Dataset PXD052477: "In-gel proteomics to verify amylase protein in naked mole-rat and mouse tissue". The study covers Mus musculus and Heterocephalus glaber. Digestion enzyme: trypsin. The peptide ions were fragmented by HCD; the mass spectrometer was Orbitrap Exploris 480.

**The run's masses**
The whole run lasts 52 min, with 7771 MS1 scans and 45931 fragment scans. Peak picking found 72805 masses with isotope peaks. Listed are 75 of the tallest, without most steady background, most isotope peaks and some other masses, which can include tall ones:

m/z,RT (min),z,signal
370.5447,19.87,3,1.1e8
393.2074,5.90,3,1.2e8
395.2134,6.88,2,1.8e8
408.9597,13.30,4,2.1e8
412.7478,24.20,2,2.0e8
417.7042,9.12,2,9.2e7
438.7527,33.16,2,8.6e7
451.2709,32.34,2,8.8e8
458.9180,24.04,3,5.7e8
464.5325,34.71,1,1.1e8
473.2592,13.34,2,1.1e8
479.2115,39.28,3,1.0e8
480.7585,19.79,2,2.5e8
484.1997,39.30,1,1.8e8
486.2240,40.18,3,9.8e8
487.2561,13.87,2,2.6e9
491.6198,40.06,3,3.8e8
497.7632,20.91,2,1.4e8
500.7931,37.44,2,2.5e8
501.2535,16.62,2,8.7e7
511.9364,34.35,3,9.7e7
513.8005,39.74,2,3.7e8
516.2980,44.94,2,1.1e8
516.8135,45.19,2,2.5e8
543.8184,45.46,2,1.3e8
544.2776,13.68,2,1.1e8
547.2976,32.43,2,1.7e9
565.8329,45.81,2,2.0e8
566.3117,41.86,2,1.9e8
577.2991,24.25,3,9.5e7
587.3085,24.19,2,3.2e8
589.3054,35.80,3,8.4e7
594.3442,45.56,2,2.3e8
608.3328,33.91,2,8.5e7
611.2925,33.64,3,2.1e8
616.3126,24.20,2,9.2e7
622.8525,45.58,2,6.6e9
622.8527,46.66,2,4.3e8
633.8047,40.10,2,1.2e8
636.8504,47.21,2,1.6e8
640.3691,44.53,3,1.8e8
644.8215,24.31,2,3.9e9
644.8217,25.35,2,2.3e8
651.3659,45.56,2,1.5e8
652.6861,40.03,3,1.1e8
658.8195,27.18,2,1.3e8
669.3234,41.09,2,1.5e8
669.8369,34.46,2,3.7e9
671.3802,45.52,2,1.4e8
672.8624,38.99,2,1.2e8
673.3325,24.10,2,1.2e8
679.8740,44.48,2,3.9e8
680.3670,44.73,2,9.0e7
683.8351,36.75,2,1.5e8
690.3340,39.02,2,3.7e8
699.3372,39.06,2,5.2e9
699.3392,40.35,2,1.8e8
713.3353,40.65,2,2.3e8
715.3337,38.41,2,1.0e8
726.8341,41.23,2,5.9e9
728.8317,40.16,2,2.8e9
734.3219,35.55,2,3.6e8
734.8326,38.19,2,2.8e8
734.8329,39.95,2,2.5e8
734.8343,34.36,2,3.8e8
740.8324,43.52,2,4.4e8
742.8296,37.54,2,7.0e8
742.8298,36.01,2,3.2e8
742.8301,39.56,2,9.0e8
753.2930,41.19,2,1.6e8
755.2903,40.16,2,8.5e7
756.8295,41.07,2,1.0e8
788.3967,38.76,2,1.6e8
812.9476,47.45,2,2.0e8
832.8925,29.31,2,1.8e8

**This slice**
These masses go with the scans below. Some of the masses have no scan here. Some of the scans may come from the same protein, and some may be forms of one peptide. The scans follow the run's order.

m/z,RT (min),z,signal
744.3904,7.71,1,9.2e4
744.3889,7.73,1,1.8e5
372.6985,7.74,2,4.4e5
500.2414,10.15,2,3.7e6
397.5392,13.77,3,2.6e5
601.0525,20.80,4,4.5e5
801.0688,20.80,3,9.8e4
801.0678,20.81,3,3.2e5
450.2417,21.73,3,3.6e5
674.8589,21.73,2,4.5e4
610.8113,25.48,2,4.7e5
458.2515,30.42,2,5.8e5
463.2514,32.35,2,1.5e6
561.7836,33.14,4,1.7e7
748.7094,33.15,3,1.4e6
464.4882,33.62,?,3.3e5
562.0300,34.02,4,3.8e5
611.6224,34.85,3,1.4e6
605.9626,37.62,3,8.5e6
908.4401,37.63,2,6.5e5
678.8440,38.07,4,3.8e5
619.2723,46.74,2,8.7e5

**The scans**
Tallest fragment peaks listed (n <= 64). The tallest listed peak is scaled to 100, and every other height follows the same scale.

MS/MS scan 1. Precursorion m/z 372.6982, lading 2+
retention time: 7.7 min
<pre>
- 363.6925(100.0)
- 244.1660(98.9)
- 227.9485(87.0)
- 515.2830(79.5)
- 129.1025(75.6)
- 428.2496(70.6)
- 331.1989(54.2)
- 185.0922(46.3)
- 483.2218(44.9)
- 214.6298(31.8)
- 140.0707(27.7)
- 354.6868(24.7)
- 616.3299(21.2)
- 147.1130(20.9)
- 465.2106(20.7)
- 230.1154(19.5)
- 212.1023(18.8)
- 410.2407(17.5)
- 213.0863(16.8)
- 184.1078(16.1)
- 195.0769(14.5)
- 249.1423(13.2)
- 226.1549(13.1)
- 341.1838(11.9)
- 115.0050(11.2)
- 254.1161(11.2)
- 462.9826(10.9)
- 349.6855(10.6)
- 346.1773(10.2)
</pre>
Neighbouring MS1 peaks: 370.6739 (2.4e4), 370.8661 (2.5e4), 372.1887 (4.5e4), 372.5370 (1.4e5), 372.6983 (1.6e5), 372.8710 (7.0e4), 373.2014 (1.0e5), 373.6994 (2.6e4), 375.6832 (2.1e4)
What it could be:
#1 QTSPSPK, probability 0.99
Source protein: ATP synthase subunit beta (Atp5b, G5BB67, Heterocephalus glaber)
Assignments: y1-H2O+ 129.1025, y1+ 147.1130, internal-SP 185.0922, b2-H2O+ 212.1023, b2-NH3+ 213.0863, y4++ 214.6298, y2-H2O+ 226.1549, b2+ 230.1154, y2+ 244.1660, y5-H2O++ 249.1423, y3+ 331.1989, p-H2O++ 363.6925, y4-H2O+ 410.2407, y4+ 428.2496, b5-H2O+ 483.2218, y5+ 515.2830, y6+ 616.3299

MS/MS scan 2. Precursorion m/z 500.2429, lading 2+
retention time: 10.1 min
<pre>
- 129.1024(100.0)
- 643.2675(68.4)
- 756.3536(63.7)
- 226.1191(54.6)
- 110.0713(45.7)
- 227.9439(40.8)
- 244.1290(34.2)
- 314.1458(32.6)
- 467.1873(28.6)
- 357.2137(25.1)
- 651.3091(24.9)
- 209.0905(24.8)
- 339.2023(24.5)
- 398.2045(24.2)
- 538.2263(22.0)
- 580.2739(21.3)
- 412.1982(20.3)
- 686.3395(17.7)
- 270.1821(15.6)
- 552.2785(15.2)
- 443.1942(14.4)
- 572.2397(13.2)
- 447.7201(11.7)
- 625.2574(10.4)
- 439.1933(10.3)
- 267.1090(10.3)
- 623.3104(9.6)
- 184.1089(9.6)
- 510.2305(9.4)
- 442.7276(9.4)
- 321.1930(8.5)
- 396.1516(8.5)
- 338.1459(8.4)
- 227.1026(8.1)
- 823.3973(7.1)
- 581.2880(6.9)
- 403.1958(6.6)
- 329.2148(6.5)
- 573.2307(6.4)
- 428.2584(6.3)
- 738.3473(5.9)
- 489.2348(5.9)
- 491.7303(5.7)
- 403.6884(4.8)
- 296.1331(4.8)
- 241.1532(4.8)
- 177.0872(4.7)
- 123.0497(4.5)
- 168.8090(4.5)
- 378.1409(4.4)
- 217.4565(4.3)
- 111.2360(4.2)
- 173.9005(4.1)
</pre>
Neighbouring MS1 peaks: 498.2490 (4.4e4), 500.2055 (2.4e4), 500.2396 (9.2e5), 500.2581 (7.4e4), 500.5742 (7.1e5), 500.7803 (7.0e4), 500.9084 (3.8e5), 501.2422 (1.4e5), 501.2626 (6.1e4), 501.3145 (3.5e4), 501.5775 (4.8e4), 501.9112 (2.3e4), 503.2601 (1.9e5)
What it could be:
#1 DKLAEEHAS, probability 0.99
Source protein: ATP synthase subunit beta (Atp5b, G5BB67, Heterocephalus glaber)
Assignments: Imm-H 110.0713, y2+ 177.0872, b2-H2O+ 226.1191, b2-NH3+ 227.1026, b2+ 244.1290, internal-EH 267.1090, y3-H2O+ 296.1331, y3+ 314.1458, a3+ 329.2148, internal-EHA 338.1459, b3-H2O+ 339.2023, b3+ 357.2137, internal-EEH-H2O 378.1409, internal-EEH 396.1516, b7-H2O++ 403.1958, b7-NH3++ 403.6884, b7++ 412.1982, y8++ 442.7276, y4+ 443.1942, b8++ 447.7201, internal-AEEH 467.1873, p-NH3++ 491.7303, y5+ 572.2397, y6-H2O+ 625.2574, y6+ 643.2675, b6+ 686.3395, y7-H2O+ 738.3473, y7+ 756.3536, b7+ 823.3973

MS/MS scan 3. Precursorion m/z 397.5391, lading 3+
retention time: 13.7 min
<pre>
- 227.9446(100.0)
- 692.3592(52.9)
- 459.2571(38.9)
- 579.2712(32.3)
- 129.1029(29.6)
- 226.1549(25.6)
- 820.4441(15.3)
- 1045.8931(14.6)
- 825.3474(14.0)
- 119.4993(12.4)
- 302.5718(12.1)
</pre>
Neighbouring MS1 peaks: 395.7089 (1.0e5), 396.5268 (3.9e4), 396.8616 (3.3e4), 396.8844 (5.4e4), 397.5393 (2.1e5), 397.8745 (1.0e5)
What it could be:
#1 ASDPKLSTTDR, probability 0.90
Source protein: Serine/threonine-protein phosphatase (PPP3CA, A0A0P6JIW3, Heterocephalus glaber)
Assignments: internal-PK 226.1549, y8++ 459.2571, y5+ 579.2712, y6+ 692.3592, y7+ 820.4441

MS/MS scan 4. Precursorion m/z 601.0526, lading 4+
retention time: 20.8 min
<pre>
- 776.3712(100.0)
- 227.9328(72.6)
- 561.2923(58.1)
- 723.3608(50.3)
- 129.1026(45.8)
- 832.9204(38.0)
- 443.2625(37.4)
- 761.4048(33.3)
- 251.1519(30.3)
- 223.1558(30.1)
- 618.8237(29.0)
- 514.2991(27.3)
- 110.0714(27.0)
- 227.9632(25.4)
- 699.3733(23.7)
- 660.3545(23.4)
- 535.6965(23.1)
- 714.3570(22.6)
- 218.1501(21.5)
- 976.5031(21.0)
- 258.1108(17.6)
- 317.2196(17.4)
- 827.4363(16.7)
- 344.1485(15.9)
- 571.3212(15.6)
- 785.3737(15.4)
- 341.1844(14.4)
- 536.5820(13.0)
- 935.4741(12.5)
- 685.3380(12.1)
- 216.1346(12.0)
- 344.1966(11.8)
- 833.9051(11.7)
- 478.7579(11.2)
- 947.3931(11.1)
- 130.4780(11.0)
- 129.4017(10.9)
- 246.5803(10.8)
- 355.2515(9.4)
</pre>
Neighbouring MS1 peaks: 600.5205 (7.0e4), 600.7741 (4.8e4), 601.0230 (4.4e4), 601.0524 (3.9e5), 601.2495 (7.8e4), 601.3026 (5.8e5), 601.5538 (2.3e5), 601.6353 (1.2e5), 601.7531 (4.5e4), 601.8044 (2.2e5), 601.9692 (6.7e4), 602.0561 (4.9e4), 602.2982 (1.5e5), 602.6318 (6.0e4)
What it could be:
#1 SKGAVAGQQEPDKESGATVDEVAK, probability 0.99
Source protein: Methionine aminopeptidase 2 (METAP2, G5C0T5, Heterocephalus glaber)
Assignments: y1-H2O+ 129.1026, b2+ 216.1346, y2+ 218.1501, internal-QE 258.1108, y3+ 317.2196, b8-H2O++ 341.1844, internal-VDE 344.1485, b4+ 344.1966, b5+ 443.2625, b6+ 514.2991, y5+ 561.2923, b7+ 571.3212, y6+ 660.3545, b8+ 699.3733, y14-H2O++ 714.3570, y14++ 723.3608, y7+ 761.4048, b16-H2O++ 776.3712, b16++ 785.3737, b9+ 827.4363, y10+ 976.5031

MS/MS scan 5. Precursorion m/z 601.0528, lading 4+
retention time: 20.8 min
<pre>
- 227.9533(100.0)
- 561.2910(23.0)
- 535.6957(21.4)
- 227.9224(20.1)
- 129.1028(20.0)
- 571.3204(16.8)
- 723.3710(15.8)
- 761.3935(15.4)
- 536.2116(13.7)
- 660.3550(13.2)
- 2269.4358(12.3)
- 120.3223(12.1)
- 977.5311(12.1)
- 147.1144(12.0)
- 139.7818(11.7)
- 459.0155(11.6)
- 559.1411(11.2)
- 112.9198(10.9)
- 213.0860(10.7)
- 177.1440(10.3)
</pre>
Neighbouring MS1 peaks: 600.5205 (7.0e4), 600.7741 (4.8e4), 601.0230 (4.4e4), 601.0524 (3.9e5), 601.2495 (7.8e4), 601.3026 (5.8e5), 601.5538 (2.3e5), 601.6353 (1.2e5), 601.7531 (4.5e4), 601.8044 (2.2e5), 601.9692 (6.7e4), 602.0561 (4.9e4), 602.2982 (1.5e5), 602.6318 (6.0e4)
The same precursor as scan 4 and at about the same time. Shared peaks include that scan's b7+, y5+, y6+, y7+ and y14++.
What it could be:
#1 SKGAVAGQQEPDKESGATVDEVAK, probability 0.90
Source protein: Methionine aminopeptidase 2 (METAP2, G5C0T5, Heterocephalus glaber)
Assignments: y1-H2O+ 129.1028, y1+ 147.1144, y5+ 561.2910, b7+ 571.3204, y6+ 660.3550, y14++ 723.3710, y7+ 761.3935

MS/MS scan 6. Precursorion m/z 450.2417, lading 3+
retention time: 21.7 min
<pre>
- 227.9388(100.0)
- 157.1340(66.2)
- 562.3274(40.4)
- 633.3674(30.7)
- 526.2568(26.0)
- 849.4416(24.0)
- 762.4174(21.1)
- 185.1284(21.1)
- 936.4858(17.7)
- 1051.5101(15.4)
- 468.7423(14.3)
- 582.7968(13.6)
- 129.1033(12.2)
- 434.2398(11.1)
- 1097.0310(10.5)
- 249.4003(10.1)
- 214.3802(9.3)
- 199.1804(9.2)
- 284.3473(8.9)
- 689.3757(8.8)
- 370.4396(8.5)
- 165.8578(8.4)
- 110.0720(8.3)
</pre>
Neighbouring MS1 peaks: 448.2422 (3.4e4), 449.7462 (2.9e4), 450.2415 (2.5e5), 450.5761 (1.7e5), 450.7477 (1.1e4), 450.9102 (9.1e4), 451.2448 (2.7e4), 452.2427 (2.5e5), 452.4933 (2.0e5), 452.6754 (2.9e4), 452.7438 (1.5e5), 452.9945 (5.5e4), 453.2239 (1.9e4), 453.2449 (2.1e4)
What it could be:
#1 ALIDSSEASATRK, probability 0.99
Source protein: E3 ubiquitin/ISG15 ligase TRIM25 (Trim25, A0AAX6PTY2, Heterocephalus glaber)
Assignments: y1-H2O+ 129.1033, a2+ 157.1340, b2+ 185.1284, y9++ 468.7423, y10++ 526.2568, y5+ 562.3274, y11++ 582.7968, y6+ 633.3674, y7+ 762.4174, y8+ 849.4416, y9+ 936.4858, y10+ 1051.5101

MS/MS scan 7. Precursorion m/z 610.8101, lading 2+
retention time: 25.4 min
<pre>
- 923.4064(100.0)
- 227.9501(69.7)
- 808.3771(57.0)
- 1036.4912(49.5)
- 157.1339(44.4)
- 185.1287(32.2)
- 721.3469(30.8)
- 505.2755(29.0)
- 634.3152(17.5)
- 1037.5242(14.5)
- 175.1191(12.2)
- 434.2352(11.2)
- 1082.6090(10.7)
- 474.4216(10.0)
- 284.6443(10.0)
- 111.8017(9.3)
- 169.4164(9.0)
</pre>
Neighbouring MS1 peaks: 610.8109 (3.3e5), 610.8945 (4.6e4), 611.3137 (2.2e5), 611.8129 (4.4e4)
Relative to scan 6, this peptide measures about 128.10 Da lighter. Shared peaks include scan 6's b2+. Shifted by that mass: scan 6's y5+ to 434.2352 (y4+ here), y6+ to 505.2755 (y5+ here), y7+ to 634.3152 (y6+ here), y8+ to 721.3469 (y7+ here), y9+ to 808.3771 (y8+ here).
What it could be:
#1 ALIDSSEASATR, probability 0.99
Source protein: E3 ubiquitin/ISG15 ligase TRIM25 (Trim25, A0AAX6PTY2, Heterocephalus glaber)
Assignments: a2+ 157.1339, y1+ 175.1191, b2+ 185.1287, y4+ 434.2352, y5+ 505.2755, y6+ 634.3152, y7+ 721.3469, y8+ 808.3771, y9+ 923.4064, y10+ 1036.4912

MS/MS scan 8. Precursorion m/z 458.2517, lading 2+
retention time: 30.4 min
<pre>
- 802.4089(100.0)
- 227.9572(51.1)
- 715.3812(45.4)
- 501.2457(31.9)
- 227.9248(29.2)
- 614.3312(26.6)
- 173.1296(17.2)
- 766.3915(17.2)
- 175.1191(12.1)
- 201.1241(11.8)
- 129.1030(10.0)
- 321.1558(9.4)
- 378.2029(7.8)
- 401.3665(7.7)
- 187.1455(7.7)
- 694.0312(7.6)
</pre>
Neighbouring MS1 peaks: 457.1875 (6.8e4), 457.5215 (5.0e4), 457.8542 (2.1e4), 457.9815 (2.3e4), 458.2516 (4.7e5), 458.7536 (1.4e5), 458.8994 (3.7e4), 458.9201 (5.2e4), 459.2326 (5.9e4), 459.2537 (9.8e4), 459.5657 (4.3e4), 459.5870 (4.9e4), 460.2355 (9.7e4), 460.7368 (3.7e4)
What it could be:
#1 ISTLYYR, probability 0.99
Source protein: DnaJ homolog subfamily C member 3 (GW7_19072, G5B162, Heterocephalus glaber)
Assignments: a2+ 173.1296, y1+ 175.1191, b2+ 201.1241, y2-NH3+ 321.1558, internal-TLY 378.2029, y3+ 501.2457, y4+ 614.3312, y5+ 715.3812, y6+ 802.4089

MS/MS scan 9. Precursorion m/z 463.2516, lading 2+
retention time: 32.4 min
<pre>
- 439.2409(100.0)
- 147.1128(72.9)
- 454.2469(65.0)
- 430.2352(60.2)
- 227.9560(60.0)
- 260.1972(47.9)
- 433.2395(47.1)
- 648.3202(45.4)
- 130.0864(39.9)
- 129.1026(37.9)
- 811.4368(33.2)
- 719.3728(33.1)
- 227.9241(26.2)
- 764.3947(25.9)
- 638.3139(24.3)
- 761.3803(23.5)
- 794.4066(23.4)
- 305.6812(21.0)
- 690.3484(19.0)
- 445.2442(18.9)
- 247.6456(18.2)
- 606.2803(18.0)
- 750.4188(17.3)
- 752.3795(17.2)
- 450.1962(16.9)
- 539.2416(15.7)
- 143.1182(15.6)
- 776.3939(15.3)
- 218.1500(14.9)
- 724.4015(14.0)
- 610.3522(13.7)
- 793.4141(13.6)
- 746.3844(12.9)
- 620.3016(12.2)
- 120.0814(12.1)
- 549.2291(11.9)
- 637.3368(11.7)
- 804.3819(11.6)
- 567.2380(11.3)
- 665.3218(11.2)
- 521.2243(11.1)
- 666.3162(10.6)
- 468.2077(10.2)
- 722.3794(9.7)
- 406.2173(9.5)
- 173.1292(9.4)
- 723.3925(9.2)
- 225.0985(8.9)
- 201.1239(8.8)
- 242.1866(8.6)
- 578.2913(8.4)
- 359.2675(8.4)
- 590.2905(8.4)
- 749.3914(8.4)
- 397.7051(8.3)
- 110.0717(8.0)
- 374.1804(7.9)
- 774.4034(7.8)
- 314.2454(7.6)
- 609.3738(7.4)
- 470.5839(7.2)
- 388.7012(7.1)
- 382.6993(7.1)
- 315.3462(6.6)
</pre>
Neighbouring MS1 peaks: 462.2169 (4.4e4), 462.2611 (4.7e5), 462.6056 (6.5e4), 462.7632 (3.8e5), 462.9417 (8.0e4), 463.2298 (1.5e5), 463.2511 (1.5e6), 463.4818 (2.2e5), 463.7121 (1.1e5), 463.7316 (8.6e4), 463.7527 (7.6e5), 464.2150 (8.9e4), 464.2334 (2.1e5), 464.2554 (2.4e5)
What it could be: none found

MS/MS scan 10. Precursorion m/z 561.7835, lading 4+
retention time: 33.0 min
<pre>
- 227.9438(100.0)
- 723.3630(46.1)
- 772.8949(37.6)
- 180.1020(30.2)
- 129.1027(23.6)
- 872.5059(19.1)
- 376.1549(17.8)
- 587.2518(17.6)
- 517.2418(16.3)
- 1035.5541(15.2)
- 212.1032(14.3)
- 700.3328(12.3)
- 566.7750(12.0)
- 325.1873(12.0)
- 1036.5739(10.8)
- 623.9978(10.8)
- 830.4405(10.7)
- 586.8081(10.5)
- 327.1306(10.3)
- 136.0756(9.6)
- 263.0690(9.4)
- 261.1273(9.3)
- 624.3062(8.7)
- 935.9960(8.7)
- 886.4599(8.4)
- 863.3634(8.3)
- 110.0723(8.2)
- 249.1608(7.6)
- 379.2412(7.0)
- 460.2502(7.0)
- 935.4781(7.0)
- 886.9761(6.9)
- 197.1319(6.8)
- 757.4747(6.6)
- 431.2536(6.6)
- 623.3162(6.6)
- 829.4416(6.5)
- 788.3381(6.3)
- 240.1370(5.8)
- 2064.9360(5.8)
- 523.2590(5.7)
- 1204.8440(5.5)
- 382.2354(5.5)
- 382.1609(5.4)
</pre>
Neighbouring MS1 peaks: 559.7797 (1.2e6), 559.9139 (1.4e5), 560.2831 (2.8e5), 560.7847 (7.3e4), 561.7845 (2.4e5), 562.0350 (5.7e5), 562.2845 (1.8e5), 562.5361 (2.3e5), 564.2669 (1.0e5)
What it could be:
#1 IM(+15.99)DPNIVGSEHYDVARGVQK, probability 0.99
Source protein: ATP synthase subunit beta (Atp5b, G5BB67, Heterocephalus glaber)
Assignments: Imm-H 110.0723, y1-H2O+ 129.1027, Imm-Y 136.0756, internal-PN 212.1032, b2+ 261.1273, internal-M(+15.99)D 263.0690, internal-PNI 325.1873, internal-DPN 327.1306, b3+ 376.1549, y7++ 379.2412, y4+ 431.2536, y10++ 586.8081, b5+ 587.2518, b17+++ 624.3062, b6+ 700.3328, y13++ 723.3630, y7+ 757.4747, y14++ 772.8949, y15++ 829.4416, y8+ 872.5059, y16++ 886.4599, y9+ 1035.5541

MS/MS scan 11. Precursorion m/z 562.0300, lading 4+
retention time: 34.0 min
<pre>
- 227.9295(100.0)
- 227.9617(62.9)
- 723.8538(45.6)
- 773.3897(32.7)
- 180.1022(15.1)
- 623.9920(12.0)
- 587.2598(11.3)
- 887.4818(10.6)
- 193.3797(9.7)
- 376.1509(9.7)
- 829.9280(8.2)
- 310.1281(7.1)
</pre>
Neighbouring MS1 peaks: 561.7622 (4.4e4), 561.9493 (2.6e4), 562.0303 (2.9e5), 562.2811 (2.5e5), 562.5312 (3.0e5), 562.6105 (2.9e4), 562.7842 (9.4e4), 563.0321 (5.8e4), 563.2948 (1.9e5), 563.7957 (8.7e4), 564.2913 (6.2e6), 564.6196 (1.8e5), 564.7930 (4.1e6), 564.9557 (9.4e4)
What it could be:
#1 IM(+15.99)DPNIVGSEHYDVARGVQ(+0.98)K, probability 0.50
#2 none of these, probability 0.50
Source protein: ATP synthase subunit beta (Atp5b, G5BB67, Heterocephalus glaber), if the peptide is right
Assignments: b3+ 376.1509, b5+ 587.2598, y17+++ 623.9920, y13++ 723.8538, y14++ 773.3897, y15++ 829.9280

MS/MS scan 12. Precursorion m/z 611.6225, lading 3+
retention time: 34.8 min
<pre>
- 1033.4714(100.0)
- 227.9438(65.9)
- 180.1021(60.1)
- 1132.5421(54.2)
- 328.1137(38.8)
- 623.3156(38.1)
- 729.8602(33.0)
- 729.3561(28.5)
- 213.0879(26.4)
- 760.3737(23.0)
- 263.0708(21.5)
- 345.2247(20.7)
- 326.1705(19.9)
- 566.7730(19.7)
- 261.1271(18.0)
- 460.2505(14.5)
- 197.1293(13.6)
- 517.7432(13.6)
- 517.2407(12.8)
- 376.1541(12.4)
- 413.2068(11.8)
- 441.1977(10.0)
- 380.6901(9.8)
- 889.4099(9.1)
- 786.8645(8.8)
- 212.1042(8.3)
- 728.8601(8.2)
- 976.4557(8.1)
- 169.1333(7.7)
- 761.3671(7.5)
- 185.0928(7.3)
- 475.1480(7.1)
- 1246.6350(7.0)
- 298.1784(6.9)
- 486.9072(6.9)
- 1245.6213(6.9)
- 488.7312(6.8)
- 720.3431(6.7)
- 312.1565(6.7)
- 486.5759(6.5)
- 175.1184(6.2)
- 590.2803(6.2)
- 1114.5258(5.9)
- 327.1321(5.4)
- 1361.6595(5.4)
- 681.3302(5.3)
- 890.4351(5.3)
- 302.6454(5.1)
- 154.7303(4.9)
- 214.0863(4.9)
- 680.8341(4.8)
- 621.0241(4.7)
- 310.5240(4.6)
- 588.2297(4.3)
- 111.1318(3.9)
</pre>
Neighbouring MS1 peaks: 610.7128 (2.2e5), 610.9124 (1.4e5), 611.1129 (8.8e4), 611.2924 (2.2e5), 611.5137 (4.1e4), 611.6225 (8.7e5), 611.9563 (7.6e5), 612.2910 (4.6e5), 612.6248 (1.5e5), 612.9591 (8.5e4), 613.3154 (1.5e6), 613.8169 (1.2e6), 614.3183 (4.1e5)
Against scan 10, the neutral mass is about 411.26 Da lighter. Shared peaks include that scan's b2+ and b3+. Moved by the same mass, divided by the ion's charge: scan 10's y16++ to 680.8341 (y12++ here).
What it could be:
#1 IM(+15.99)DPN(+0.98)IVGSEHYDVAR, probability 0.98
Source protein: ATP synthase subunit beta (Atp5b, G5BB67, Heterocephalus glaber)
Assignments: y1+ 175.1184, internal-DP-CO 185.0928, b2-CH4SO+ 197.1293, internal-DP 213.0879, b2+ 261.1271, internal-M(+15.99)D 263.0708, y5++ 312.1565, internal-PN(+0.98)I 326.1705, internal-DPN(+0.98) 328.1137, y3+ 345.2247, b3+ 376.1541, y6++ 380.6901, internal-DPN(+0.98)I 441.1977, y4+ 460.2505, internal-M(+15.99)DPN(+0.98) 475.1480, y13+++ 486.5759, y13+++ isotope 486.9072, y8++ 488.7312, y9++ 517.2407, y9++ isotope 517.7432, y10++ 566.7730, b5+ 588.2297, y5+ 623.3156, y12++ 680.8341, y12++ isotope 681.3302, y13-H2O++ 720.3431, y13++ 729.3561, y13++ isotope 729.8602, y6+ 760.3737, y14++ 786.8645, y7+ 889.4099, y8+ 976.4557, y9+ 1033.4714, y10-H2O+ 1114.5258, y10+ 1132.5421, y11+ 1245.6213, y11+ isotope 1246.6350

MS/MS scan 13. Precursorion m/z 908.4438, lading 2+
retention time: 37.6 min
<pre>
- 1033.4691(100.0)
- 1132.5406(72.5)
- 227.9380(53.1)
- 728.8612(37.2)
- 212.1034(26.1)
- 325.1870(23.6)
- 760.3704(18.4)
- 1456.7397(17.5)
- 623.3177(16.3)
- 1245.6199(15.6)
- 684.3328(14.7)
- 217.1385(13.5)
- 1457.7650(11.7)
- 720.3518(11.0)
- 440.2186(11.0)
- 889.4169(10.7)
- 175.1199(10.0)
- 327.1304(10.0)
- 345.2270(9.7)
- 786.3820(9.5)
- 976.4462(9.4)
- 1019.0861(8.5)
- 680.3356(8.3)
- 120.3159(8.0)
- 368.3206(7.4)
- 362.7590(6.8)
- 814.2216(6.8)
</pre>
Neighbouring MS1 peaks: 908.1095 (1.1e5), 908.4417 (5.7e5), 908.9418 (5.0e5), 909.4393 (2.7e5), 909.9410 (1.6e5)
Compared with scan 12, this peptide measures about 16.97 Da lighter. Recurring here: that scan's y3+, y5+, y6+, y7+, y8+, y9+, y10+ and y11+.
What it could be:
#1 IMDPNIVGSEHYDVAR, probability 0.99
Source protein: ATP synthase subunit beta (Atp5b, G5BB67, Heterocephalus glaber)
Assignments: y1+ 175.1199, internal-PN 212.1034, a2+ 217.1385, internal-PNI 325.1870, internal-DPN 327.1304, y3+ 345.2270, y5+ 623.3177, y12++ 680.3356, b6+ 684.3328, y13-NH3++ 720.3518, y13++ 728.8612, y6+ 760.3704, y14++ 786.3820, y7+ 889.4169, y8+ 976.4462, y9+ 1033.4691, y10+ 1132.5406, y11+ 1245.6199, y13+ 1456.7397

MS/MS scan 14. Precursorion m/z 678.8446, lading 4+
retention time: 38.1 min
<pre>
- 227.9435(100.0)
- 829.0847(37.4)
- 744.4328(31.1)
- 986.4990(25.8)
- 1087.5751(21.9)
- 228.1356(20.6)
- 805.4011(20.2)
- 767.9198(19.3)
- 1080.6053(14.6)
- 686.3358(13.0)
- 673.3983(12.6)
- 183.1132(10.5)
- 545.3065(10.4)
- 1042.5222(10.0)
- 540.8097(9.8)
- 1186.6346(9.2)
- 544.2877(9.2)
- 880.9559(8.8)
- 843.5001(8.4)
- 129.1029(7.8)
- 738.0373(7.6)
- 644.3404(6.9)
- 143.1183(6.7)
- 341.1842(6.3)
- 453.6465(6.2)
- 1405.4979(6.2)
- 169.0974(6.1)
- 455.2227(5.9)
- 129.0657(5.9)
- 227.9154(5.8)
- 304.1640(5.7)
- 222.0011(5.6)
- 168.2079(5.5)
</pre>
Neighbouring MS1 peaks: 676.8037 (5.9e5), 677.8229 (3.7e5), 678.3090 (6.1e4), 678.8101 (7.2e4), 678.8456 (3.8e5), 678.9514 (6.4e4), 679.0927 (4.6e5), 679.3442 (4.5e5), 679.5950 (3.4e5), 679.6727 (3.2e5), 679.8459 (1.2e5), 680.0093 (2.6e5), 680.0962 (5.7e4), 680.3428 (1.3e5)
What it could be:
#1 GAVAGQQEPDKESGATVDEVAKQLER, probability 0.90
Source protein: Methionine aminopeptidase 2 (METAP2, G5C0T5, Heterocephalus glaber)
Assignments: b2+ 129.0657, b3+ 228.1356, y2+ 304.1640, internal-PDK 341.1842, y9++ 544.2877, y4+ 545.3065, y11++ 644.3404, y5+ 673.3983, y6+ 744.4328, y22+++ 805.4011, y23+++ 829.0847, y7+ 843.5001, y18++ 986.4990, y19-NH3++ 1042.5222, y9+ 1087.5751, y10+ 1186.6346

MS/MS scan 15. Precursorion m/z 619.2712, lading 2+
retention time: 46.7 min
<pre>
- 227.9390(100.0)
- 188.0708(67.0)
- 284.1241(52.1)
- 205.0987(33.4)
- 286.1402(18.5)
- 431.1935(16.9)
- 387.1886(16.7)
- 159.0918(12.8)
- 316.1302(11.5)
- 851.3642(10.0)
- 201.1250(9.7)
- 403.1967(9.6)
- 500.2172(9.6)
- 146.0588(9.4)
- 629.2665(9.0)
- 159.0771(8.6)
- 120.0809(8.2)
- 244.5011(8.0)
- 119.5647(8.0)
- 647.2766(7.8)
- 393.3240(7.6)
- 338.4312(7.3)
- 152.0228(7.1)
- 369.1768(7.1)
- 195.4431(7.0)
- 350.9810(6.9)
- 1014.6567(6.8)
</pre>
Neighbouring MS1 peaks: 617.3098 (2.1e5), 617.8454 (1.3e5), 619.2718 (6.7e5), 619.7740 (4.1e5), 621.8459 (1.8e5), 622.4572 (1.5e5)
What it could be: no confident match

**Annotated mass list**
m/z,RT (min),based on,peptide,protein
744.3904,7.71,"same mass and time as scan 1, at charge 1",QTSPSPK,Atp5b
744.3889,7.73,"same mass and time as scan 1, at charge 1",QTSPSPK,Atp5b
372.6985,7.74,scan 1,QTSPSPK,Atp5b
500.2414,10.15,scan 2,DKLAEEHAS,Atp5b
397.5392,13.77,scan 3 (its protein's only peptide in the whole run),ASDPKLSTTDR,PPP3CA (rests on one peptide)
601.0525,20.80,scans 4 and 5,SKGAVAGQQEPDKESGATVDEVAK,METAP2
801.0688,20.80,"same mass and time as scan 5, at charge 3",SKGAVAGQQEPDKESGATVDEVAK,METAP2
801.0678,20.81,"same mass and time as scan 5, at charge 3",SKGAVAGQQEPDKESGATVDEVAK,METAP2
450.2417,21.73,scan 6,ALIDSSEASATRK,Trim25
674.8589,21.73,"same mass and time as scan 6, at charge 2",ALIDSSEASATRK,Trim25
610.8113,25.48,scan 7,ALIDSSEASATR,Trim25
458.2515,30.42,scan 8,ISTLYYR,DnaJ homolog subfamily C member 3 (G5B162)
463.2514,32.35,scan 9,no label,-
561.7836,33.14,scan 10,IM(+15.99)DPNIVGSEHYDVARGVQK,Atp5b
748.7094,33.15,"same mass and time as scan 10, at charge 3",IM(+15.99)DPNIVGSEHYDVARGVQK,Atp5b
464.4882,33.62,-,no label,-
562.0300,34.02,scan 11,IM(+15.99)DPNIVGSEHYDVARGVQ(+0.98)K (only a guess),"Atp5b, if the peptide is right"
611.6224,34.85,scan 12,IM(+15.99)DPN(+0.98)IVGSEHYDVAR,Atp5b
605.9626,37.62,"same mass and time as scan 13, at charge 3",IMDPNIVGSEHYDVAR,Atp5b
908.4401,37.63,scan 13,IMDPNIVGSEHYDVAR,Atp5b
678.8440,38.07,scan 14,GAVAGQQEPDKESGATVDEVAKQLER,METAP2
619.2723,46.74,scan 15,no label,-

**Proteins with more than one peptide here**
- Scans 1, 2, 10, 12 and 13: 4 peptides of ATP synthase subunit beta (Atp5b, G5BB67, Heterocephalus glaber). These scans cover residues 49-55, 407-426 and 521-529 of its 529 residues. Scan 11 may belong here too.
- Scans 4, 5 and 14: 2 peptides of Methionine aminopeptidase 2 (METAP2, G5C0T5, Heterocephalus glaber). These scans cover residues 83-110 of its 479 residues.
- Scans 6 and 7: 2 peptides of E3 ubiquitin/ISG15 ligase TRIM25 (Trim25, A0AAX6PTY2, Heterocephalus glaber). These scans cover residues 247-259 of its 628 residues.